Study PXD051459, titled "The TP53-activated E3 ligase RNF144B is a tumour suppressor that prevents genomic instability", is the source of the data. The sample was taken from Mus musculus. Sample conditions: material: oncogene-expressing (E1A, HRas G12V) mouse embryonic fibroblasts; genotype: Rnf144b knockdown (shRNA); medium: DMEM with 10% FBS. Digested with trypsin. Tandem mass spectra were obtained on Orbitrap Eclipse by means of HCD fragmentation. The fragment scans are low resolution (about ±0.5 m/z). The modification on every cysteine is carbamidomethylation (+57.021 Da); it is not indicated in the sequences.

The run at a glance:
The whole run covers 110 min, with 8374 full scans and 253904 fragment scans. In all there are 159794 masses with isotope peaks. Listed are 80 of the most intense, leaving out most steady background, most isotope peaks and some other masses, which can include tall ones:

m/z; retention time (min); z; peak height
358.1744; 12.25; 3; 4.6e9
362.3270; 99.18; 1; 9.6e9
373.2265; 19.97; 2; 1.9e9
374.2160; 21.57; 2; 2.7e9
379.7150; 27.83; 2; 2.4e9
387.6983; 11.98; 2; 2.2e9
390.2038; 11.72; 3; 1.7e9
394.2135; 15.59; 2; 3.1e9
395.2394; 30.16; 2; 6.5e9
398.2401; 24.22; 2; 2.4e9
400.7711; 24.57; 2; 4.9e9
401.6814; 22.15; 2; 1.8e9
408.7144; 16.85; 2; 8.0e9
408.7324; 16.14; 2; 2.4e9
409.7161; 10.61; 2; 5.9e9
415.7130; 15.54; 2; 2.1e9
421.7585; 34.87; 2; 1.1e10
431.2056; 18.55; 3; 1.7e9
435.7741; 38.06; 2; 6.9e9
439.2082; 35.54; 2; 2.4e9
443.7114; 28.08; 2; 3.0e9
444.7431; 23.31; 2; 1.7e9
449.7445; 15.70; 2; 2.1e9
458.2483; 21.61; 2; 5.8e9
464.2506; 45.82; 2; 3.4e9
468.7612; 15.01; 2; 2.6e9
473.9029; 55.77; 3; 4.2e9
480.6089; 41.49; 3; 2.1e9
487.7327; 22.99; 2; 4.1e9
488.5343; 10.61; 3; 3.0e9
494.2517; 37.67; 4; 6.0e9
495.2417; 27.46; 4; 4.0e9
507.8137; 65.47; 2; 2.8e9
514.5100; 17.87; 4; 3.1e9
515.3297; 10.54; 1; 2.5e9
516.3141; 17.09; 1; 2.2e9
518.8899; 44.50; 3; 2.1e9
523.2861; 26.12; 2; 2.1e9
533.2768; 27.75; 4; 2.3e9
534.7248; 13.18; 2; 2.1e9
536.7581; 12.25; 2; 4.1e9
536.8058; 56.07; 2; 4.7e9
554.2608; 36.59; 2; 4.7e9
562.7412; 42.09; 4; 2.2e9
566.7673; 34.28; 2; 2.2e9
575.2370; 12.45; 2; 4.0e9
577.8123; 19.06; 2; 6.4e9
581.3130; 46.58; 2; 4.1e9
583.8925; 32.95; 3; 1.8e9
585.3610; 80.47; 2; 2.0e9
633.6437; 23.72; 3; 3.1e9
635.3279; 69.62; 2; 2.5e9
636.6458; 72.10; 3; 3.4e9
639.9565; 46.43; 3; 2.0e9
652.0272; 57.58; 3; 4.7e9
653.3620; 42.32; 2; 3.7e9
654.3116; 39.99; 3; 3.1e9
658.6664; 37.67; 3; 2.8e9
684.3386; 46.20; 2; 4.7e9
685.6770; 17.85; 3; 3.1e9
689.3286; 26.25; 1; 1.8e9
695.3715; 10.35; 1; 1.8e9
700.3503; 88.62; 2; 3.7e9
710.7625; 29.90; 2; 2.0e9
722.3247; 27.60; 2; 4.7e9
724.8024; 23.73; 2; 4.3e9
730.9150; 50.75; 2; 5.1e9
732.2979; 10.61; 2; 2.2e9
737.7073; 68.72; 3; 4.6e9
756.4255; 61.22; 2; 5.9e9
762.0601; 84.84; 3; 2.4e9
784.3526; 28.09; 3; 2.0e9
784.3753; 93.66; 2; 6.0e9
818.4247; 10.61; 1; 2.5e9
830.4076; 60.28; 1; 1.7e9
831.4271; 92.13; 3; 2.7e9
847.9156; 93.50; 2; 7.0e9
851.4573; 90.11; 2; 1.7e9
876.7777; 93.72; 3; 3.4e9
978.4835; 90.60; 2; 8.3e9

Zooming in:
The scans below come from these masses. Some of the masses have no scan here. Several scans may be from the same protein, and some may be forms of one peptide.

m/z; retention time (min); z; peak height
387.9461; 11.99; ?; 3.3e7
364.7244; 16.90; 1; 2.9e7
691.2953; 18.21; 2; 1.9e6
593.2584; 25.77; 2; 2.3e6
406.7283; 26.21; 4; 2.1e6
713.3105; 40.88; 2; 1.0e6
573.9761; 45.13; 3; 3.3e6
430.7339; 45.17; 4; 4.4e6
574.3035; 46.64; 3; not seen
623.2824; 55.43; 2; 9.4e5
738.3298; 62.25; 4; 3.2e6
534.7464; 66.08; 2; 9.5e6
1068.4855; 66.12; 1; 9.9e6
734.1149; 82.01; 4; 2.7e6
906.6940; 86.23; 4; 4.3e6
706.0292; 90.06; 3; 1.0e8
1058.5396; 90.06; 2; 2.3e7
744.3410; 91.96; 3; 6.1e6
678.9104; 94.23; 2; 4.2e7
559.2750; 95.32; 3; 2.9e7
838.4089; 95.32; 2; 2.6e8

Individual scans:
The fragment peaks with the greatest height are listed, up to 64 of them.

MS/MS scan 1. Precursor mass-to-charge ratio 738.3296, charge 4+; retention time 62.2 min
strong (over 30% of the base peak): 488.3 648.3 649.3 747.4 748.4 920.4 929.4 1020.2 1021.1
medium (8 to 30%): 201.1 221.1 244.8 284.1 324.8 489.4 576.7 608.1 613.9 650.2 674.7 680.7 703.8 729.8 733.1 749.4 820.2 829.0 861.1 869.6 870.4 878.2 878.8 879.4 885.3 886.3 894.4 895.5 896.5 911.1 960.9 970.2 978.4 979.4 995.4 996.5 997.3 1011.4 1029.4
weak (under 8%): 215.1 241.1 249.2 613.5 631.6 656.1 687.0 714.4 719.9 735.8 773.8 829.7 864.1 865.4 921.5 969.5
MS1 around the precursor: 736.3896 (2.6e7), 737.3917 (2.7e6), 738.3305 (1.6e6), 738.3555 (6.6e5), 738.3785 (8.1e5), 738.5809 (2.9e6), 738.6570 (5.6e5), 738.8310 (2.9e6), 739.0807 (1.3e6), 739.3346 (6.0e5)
What each peak is: 488.3 y4; 244.8 y4++; 648.3 y5 +C; 324.8 y5++; 747.4 y6 +V; 894.4 y7 +F; 995.4 y8 +T; 829.0 b15++; 929.4 b17++ +VT; 241.1 b2-H2O; 735.8 b13-H2O++; 869.6 b16-H2O++; 969.5 b18-H2O++; 1020.2 b19-H2O++; 978.4 b18++ or y8-NH3; 489.4 y4 isotope; 649.3 y5 isotope; 748.4 y6 isotope; 996.5 y8 isotope
Proposed peptide: EEGEKPDFCN[+0.9840]GHSPAVTVTFVCPSER
Confidence in the match: 55%
Lower-ranked matches: none of these [45%]

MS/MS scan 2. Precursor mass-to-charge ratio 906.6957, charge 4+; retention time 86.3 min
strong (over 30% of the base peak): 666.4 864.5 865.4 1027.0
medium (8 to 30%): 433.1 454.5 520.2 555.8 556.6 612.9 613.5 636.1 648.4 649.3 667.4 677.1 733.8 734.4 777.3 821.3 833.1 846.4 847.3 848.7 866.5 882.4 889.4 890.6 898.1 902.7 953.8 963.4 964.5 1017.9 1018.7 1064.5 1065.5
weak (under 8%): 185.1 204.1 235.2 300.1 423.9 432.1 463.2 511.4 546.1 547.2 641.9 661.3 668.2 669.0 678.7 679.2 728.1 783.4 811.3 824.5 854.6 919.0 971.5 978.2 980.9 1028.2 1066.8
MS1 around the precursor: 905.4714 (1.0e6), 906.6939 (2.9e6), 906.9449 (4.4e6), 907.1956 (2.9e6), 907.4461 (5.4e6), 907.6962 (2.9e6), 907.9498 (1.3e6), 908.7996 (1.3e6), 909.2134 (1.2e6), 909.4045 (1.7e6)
What each peak is: 204.1 y2 +GK; 432.1 y4 +LD; 666.4 y6 +PH; 864.5 y8 +PT; 963.4 y9 +V; 1064.5 y10 +T; 821.3 b7; 555.8 b10++ +SMA; 612.9 b11++ +N; 677.1 b13++ +AG; 890.6 b17++; 919.0 b18++ +G; 733.8 b21+++ +SQF; 846.4 y8-H2O; 971.5 y18-H2O++; 235.2 b2-H2O; 520.2 b4-H2O or b9++; 667.4 y6 isotope; 865.4 y8 isotope
Proposed peptide: HDREGLLSMANAGPNTN[+0.9840]GSQFFITTVPTPHLDGK
Confidence in the match: 35%
Lower-ranked matches: none of these [65%]

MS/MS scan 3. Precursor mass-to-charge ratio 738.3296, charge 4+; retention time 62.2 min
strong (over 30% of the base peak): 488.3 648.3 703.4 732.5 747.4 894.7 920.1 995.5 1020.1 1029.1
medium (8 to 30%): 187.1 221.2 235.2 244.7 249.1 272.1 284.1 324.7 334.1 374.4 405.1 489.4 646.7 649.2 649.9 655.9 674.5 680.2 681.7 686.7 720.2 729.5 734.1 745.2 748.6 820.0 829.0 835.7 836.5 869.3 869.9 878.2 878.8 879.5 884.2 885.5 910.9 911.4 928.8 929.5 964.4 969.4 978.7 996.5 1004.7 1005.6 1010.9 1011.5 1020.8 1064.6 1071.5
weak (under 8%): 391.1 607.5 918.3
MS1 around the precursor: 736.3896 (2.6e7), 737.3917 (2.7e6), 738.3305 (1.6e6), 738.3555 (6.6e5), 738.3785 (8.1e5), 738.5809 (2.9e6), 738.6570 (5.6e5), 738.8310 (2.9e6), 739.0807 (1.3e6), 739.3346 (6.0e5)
What each peak is: 391.1 y3 +SER; 488.3 y4 +P; 244.7 y4++; 648.3 y5 +C; 324.7 y5++; 747.4 y6 +V; 374.4 y6++; 995.5 y8 +TF; 829.0 b15++; 978.7 b18++ +VTV; 1029.1 b19++ +T; 820.0 b15-H2O++; 920.1 b17-H2O++; 969.4 b18-H2O++; 1020.1 b19-H2O++; 734.1 parent-H2O++++; 489.4 y4 isotope; 649.2 y5 isotope; 996.5 y8 isotope
Proposed peptide: EEGEKPDFCN[+0.9840]GHSPAVTVTFVCPSER
Confidence in the match: 55%
Lower-ranked matches: none of these [45%]

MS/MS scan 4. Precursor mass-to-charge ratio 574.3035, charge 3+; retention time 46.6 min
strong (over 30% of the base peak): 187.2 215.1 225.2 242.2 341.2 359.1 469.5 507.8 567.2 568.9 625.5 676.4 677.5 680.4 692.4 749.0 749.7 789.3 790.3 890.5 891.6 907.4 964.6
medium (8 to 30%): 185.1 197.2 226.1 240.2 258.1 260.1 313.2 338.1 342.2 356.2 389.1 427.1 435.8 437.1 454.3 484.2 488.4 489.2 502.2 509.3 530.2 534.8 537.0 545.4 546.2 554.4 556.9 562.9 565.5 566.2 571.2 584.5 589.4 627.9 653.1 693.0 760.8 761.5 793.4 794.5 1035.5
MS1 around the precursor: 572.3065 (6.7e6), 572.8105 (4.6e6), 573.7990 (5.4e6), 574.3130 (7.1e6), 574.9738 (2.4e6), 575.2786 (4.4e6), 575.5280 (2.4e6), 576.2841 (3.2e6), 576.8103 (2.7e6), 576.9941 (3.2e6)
What each peak is: 488.4 y4; 625.5 y5 +H; 313.2 y5++; 427.1 y7++ +N[+0.9840]L; 484.2 y8++ +N; 534.8 y9++ +T; 584.5 y10++ +V; 653.1 y11++ +H; 435.8 y11+++; 469.5 y12+++ +T; 760.8 y13++ +D; 507.8 y13+++; 545.4 y14+++ +L; 554.4 b5
Proposed peptide: SLDTHVTNN[+0.9840]LHSIIR
Confidence in the match: 35%
Lower-ranked matches: SLDTHVTN[+0.9840]NLHSIIR [30%]; none of these [35%]

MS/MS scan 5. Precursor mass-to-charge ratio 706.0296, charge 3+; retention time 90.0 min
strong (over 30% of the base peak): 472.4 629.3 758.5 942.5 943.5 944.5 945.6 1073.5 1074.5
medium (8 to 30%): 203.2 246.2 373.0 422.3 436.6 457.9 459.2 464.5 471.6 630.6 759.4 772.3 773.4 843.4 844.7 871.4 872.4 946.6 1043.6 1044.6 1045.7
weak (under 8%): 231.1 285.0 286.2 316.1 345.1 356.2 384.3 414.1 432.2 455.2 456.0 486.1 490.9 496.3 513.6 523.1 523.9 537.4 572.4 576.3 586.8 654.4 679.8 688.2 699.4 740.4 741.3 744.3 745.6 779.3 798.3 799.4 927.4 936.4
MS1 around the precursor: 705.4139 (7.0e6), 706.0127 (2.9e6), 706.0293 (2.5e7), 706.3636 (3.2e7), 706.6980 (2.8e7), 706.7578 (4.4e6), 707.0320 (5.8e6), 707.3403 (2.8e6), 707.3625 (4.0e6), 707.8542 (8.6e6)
What each peak is: 246.2 y2 +VK; 345.1 y3 +V; 459.2 y4 +N; 572.4 y5 +L; 629.3 y6 +G; 758.5 y7 +E; 944.5 y8 +W; 1043.6 y9 +V; 432.2 b3 +YMH; 576.3 b5 +SG; 772.3 b7 +PV; 871.4 b8 +V; 436.6 b8++; 942.5 b9 +A; 471.6 b9++; 1073.5 b10 +M; 537.4 b10++; 586.8 b11++ +V; 679.8 b12++ +W; 740.4 y7-H2O; 414.1 b3-H2O; 843.4 a8 or y16++; 759.4 y7 isotope; 872.4 b8 isotope; 943.5 b9 isotope; 945.6 y8 isotope
Proposed peptide: YMHSGPVVAMVWEGLNVVK
Confidence in the match: 99%
Lower-ranked matches: none

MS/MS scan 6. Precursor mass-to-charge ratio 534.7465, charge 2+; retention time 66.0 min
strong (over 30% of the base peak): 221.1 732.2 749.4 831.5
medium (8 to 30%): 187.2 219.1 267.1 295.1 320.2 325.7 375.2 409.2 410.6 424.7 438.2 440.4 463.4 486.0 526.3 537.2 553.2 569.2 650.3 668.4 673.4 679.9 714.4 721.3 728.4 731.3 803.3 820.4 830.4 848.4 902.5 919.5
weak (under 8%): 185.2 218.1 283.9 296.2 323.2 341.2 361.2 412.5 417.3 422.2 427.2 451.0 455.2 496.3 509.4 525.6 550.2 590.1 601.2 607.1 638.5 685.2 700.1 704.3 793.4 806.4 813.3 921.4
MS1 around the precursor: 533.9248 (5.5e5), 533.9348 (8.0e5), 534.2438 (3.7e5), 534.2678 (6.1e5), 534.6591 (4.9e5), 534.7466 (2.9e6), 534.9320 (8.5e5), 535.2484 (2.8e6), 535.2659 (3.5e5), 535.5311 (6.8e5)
What each peak is: 221.1 y2 +AM; 320.2 y3 +V; 295.1 b2 +YM; 409.2 b3 +N; 496.3 b4 +S; 553.2 b5 +G; 650.3 b6 +P; 749.4 b7 +V; 848.4 b8 +V; 919.5 b9 +A; 731.3 b7-H2O; 732.2 b7-NH3; 830.4 b8-H2O; 831.5 b8-NH3; 267.1 a2; 721.3 a7; 820.4 a8
Proposed peptide: YMNSGPVVAM
Confidence in the match: 99%
Lower-ranked matches: none

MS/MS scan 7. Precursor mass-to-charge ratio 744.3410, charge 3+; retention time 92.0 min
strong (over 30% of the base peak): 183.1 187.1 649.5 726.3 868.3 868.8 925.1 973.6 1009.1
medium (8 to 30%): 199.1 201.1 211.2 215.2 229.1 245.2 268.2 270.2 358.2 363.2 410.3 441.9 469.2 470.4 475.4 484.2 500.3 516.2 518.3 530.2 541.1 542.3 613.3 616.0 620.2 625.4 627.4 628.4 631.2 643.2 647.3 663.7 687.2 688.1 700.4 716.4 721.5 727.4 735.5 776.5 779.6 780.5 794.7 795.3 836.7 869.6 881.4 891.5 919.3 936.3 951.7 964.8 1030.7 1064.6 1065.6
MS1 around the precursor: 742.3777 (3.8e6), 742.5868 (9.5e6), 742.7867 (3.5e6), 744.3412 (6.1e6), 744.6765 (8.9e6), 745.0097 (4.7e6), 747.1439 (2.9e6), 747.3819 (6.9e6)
What each peak is: 363.2 y3 +STR; 500.3 y4 +H; 647.3 y5 +F; 776.5 y6 +E; 936.3 y7 +C; 1064.6 y8 +Q; 663.7 y10++ +MM; 721.5 y11++ +D; 795.3 y12++ +F; 868.3 y13++ +F; 925.1 y14++ +I; 973.6 y15++ +P; 649.5 y15+++; 268.2 b3-H2O; 625.4 b6-H2O; 1065.6 y8 isotope
Proposed peptide: ATLPIFFDMMQCEFHSTR
Confidence in the match: 99%
Lower-ranked matches: none

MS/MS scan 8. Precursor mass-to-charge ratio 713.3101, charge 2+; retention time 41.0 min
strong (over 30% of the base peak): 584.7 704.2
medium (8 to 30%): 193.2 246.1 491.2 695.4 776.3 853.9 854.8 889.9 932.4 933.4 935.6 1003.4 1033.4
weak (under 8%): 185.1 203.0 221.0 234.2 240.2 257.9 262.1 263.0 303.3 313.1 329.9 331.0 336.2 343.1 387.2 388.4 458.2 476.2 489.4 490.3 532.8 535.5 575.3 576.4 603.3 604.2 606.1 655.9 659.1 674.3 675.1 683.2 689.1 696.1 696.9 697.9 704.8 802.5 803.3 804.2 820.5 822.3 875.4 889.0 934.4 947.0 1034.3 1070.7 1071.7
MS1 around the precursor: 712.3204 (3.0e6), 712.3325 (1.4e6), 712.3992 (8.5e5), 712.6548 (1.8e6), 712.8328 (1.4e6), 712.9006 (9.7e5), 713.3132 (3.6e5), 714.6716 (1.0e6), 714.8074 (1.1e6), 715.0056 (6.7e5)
What each peak is: 262.1 y2 +DK; 491.2 y5 +GGN[+0.9840]; 606.1 y6 +D; 776.3 y8 +GL; 875.4 y9 +V; 932.4 y10 +G; 1003.4 y11 +A; 221.0 b2 +GY; 336.2 b3 +D; 820.5 b9; 935.6 b10 +D; 203.0 b2-H2O; 476.2 b5-H2O; 802.5 b9-H2O; 193.2 a2; 704.2 parent-H2O++; 933.4 y10 isotope
Proposed peptide: GYDSAGVGLDGGN[+0.9840]DK
Confidence in the match: 90%
Lower-ranked matches: none

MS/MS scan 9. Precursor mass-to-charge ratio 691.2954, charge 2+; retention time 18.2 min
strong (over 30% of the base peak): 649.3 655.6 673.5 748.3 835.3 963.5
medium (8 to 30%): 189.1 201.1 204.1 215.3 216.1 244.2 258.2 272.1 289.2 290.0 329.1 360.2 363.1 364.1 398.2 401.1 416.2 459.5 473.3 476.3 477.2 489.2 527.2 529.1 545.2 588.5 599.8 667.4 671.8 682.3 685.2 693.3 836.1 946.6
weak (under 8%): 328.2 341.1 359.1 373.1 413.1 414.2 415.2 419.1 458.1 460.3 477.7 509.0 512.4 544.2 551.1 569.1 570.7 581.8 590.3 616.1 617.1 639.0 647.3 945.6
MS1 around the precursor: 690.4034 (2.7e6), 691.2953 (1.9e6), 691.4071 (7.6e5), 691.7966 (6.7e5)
What each peak is: 289.2 y2 +NR; 360.2 y3 +A; 489.2 y4 +E; 649.3 y5 +C; 748.3 y6 +V; 835.3 y7 +S; 963.5 y8 +Q; 189.1 b2 +MG; 290.0 b3 +T; 419.1 b4 +E; 401.1 b4-H2O; 616.1 b6-H2O; 272.1 b3-H2O or y2-NH3; 682.3 parent-H2O++
Proposed peptide: MGTEQSVCEANR
Confidence in the match: 99%
Lower-ranked matches: none

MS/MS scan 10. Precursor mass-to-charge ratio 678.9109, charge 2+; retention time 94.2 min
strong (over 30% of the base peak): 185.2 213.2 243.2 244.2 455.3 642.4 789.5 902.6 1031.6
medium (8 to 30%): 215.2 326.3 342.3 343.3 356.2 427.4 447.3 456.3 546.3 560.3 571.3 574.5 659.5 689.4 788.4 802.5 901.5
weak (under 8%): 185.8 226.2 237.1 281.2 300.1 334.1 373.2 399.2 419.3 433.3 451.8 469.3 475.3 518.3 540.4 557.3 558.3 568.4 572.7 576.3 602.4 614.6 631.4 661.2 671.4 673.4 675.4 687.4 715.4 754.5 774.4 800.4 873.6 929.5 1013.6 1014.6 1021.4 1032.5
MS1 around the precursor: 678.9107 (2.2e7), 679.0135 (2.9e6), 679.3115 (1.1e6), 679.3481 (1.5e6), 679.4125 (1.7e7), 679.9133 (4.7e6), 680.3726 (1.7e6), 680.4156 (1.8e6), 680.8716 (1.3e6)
What each peak is: 244.2 y2 +PK; 343.3 y3 +V; 456.3 y4 +I; 571.3 y5 +D; 642.4 y6 +A; 789.5 y7 +F; 902.6 y8 +L; 451.8 y8++; 1031.6 y9 +E; 213.2 b2 +IV; 326.3 b3 +L; 455.3 b4 +E; 568.4 b5 +L; 715.4 b6 +F; 901.5 b8 +AD; 226.2 y2-H2O; 1013.6 y9-H2O; 185.2 a2; 427.4 a4; 540.4 a5; 1032.5 y9 isotope
Proposed peptide: IVLELFADIVPK
Confidence in the match: 99%
Lower-ranked matches: none

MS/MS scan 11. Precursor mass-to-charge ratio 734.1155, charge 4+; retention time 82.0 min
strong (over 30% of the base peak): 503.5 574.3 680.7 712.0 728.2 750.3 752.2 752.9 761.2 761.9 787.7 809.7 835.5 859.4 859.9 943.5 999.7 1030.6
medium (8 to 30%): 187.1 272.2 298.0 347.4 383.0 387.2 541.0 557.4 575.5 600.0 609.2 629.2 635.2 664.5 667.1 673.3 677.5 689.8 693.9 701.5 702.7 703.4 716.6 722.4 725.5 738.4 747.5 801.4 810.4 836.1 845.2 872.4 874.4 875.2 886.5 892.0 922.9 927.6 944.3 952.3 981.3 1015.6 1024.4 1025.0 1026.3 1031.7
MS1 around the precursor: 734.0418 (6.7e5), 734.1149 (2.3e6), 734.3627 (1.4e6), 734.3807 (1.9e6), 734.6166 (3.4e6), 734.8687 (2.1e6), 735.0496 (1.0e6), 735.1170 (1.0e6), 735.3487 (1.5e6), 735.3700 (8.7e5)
What each peak is: 347.4 y3 +SLK; 503.5 y5 +GV; 574.3 y6 +A; 673.3 y7 +V; 886.5 y9 +VN; 943.5 y10 +G; 1030.6 y11 +S; 298.0 b2 +CH; 810.4 b7; 712.0 b13++; 761.2 b14++ +V; 809.7 b15++ +P; 859.4 b16++ +V; 952.3 b17++ +W; 1024.4 b19++ +SG; 716.6 b20+++ +V; 557.4 y6-NH3; 1015.6 b19-H2O++; 787.7 b22+++ or y8; 575.5 y6 isotope; 944.3 y10 isotope; 1031.7 y11 isotope
Proposed peptide: CHGWVLGEHGDSSVPVWSGVNVAGVSLK
Confidence in the match: 99%
Lower-ranked matches: none

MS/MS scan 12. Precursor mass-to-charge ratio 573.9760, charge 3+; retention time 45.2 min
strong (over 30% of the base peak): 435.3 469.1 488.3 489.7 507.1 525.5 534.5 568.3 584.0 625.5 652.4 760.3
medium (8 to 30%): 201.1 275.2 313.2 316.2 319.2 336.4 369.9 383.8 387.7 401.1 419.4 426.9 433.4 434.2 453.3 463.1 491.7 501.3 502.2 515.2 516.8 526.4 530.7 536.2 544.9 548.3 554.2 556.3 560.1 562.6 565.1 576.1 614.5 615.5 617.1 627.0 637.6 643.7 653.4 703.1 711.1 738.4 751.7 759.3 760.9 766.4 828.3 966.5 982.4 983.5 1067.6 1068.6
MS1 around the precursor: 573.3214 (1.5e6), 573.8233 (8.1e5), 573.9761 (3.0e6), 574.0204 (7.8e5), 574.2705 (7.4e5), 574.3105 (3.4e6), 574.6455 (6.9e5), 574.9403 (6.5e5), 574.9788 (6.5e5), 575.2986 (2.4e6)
What each peak is: 488.3 y4; 625.5 y5 +H; 313.2 y5++; 738.4 y6 +L; 369.9 y6++; 426.9 y7++ +N; 966.5 y8 +N; 1067.6 y9 +T; 534.5 y9++; 584.0 y10++ +V; 652.4 y11++ +H; 703.1 y12++ +T; 469.1 y12+++; 760.3 y13++ +D; 201.1 b2 +SL; 316.2 b3 +D; 554.2 b5 +TH; 982.4 b9; 491.7 b9++; 548.3 b10++ +L; 617.1 b11++ +H; 525.5 y9-H2O++; 568.3 parent-H2O+++; 983.5 b9 isotope; 1068.6 y9 isotope
Proposed peptide: SLDTHVTNNLHSIIR
Confidence in the match: 99%
Lower-ranked matches: none

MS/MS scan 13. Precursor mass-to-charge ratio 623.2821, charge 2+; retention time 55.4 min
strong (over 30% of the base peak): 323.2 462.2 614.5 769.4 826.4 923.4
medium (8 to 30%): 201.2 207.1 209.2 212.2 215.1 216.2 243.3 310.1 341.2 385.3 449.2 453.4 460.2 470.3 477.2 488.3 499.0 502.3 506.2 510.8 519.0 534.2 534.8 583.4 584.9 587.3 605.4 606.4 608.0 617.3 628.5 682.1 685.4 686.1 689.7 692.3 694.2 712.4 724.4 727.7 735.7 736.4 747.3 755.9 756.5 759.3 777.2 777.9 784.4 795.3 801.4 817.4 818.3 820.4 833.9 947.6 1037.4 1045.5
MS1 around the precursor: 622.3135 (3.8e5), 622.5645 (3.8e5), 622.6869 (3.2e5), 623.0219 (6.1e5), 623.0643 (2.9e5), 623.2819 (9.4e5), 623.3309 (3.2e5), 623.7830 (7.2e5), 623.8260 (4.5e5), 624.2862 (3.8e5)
What each peak is: 310.1 y2 +YK; 470.3 y3 +C; 583.4 y4 +L; 712.4 y5 +E; 769.4 y6 +G; 385.3 y6++; 826.4 y7 +G; 923.4 y8 +P; 462.2 y8++; 1037.4 y9 +N; 209.2 b2 +[-17.0265]-QP; 323.2 b3 +N; 477.2 b5 +PG; 534.2 b6 +G; 460.2 b5-NH3; 759.3 b8-NH3; 614.5 parent-H2O++
Proposed peptide: [-17.0265]-QPNPGGELCYK
Confidence in the match: 99%
Lower-ranked matches: none

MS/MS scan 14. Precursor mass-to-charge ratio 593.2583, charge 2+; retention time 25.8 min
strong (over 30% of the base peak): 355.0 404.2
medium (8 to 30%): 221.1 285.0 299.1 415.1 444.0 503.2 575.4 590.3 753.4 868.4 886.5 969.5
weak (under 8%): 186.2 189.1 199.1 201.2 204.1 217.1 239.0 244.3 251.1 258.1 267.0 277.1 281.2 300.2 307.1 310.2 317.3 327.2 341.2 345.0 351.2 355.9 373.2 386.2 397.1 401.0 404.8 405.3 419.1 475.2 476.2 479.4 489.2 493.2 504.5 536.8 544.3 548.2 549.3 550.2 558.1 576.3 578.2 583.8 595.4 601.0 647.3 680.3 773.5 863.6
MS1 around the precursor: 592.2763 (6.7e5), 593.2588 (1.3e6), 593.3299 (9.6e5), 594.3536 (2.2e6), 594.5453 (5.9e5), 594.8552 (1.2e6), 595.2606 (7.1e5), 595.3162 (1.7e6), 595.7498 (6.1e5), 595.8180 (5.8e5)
What each peak is: 307.1 y2 +CK; 404.2 y3 +P; 503.2 y4 +V; 590.3 y5 +S; 753.4 y6 +Y; 868.4 y7 +D; 969.5 y8 +T; 217.1 b2 +ES; 386.2 y3-H2O; 199.1 b2-H2O; 415.1 b4-H2O; 578.2 b5-H2O; 189.1 a2
Proposed peptide: ESTDYSVPCK
Confidence in the match: 99%
Lower-ranked matches: none

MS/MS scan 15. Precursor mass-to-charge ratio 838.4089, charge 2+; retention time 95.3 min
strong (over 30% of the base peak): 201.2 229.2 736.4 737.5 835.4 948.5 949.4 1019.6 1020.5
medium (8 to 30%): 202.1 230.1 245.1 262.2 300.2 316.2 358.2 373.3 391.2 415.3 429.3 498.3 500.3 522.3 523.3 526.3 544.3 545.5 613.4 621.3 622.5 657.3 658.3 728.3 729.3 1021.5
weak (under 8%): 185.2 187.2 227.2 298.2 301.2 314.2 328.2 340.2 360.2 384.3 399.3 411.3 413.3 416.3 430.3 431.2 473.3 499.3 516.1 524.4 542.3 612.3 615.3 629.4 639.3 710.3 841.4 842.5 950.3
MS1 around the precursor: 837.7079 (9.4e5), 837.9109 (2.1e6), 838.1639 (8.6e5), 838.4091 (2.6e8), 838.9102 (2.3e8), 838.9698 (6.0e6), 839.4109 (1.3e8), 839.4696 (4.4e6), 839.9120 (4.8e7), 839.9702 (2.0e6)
What each peak is: 262.2 y2 +DK; 391.2 y3 +E; 522.3 y4 +M; 621.3 y5 +V; 736.4 y6 +D; 835.4 y7 +V; 948.5 y8 +L; 1019.6 y9 +A; 229.2 b2 +DL; 300.2 b3 +A; 415.3 b4 +D; 544.3 b5 +E; 657.3 b6 +L; 728.3 b7 +A; 841.4 b8 +L; 245.1 y2-NH3; 373.3 y3-H2O; 526.3 b5-H2O; 639.3 b6-H2O; 201.2 a2; 629.4 a6; 416.3 b4 isotope; 523.3 y4 isotope
Proposed peptide: DLADELALVDVMEDK
Confidence in the match: 99%
Lower-ranked matches: none

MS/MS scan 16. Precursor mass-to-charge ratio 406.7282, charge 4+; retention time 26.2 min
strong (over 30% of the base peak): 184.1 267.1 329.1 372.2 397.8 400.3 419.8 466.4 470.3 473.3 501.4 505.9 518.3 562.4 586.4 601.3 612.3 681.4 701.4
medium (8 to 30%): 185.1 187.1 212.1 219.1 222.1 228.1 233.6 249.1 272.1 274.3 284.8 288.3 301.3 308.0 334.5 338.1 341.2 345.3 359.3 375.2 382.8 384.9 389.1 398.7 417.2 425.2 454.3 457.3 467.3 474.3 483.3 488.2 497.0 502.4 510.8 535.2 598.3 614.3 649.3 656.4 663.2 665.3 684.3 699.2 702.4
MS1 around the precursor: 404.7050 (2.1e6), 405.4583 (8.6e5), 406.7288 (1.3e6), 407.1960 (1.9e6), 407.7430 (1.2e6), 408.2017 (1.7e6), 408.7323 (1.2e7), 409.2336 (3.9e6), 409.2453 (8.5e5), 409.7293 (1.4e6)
What each peak is: 274.3 y2 +VR; 345.3 y3 +A; 473.3 y4 +Q; 586.4 y5 +L; 701.4 y6 +D; 419.8 y7++ +H; 470.3 y8++ +T; 505.9 y9++ +A; 562.4 y10++ +I; 329.1 b3 +RTA; 400.3 b4 +A; 501.4 b5 +T; 614.3 b6 +I; 483.3 b5-H2O; 684.3 y13++ or y6-NH3; 474.3 y4 isotope; 502.4 b5 isotope; 702.4 y6 isotope
Proposed peptide: RTAATIATHDLQAVR
Confidence in the match: 99%
Lower-ranked matches: none

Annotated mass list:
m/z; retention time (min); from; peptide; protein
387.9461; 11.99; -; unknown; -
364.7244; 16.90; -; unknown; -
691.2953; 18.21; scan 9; MGTEQSVCEANR; Atm
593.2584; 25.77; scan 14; ESTDYSVPCK; Atm
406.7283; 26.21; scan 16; RTAATIATHDLQAVR; Lrrc47
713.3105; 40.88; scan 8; GYDSAGVGLDGGN[+0.9840]DK; Gfpt1
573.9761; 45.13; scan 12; SLDTHVTNNLHSIIR; Ttll12
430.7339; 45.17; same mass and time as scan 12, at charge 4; SLDTHVTNNLHSIIR; Ttll12
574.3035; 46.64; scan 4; SLDTHVTNN[+0.9840]LHSIIR (only a guess); Ttll12, if the peptide is right
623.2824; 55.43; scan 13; [-17.0265]-QPNPGGELCYK; Ttll12
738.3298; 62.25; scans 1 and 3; EEGEKPDFCN[+0.9840]GHSPAVTVTFVCPSER (uncertain); Igf2r, if the peptide is right
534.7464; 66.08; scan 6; YMNSGPVVAM; Nme2
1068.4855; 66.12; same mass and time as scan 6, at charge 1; YMNSGPVVAM; Nme2
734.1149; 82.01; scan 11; CHGWVLGEHGDSSVPVWSGVNVAGVSLK; Ldha
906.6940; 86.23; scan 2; HDREGLLSMANAGPNTN[+0.9840]GSQFFITTVPTPHLDGK (only a guess); Ppid, if the peptide is right
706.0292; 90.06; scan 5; YMHSGPVVAMVWEGLNVVK; a variant or close relative of Nme2
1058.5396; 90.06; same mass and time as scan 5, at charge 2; YMHSGPVVAMVWEGLNVVK; a variant or close relative of Nme2
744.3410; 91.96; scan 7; ATLPIFFDMMQCEFHSTR; Dock1
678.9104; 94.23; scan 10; IVLELFADIVPK; Ppid
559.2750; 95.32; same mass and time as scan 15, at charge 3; DLADELALVDVMEDK; Ldha
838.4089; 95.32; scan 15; DLADELALVDVMEDK; Ldha

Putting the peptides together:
- Scans 5 and 6: 2 peptides of Nucleoside diphosphate kinase B (Nme2, Q01768) or of its close relatives.
- Scans 9 and 14: 2 peptides of Serine-protein kinase ATM (Atm, Q62388). These scans cover residues 375-384 and 556-567 of its 3066 residues.
- Scans 11 and 15: 2 peptides of L-lactate dehydrogenase A chain (Ldha, P06151). These scans cover residues 43-57 and 185-212 of its 332 residues.
- Scans 12 and 13: 2 peptides of Tubulin--tyrosine ligase-like protein 12 (Ttll12, Q3UDE2). These scans cover residues 85-95 and 421-435 of its 639 residues. Scan 4 may belong here too.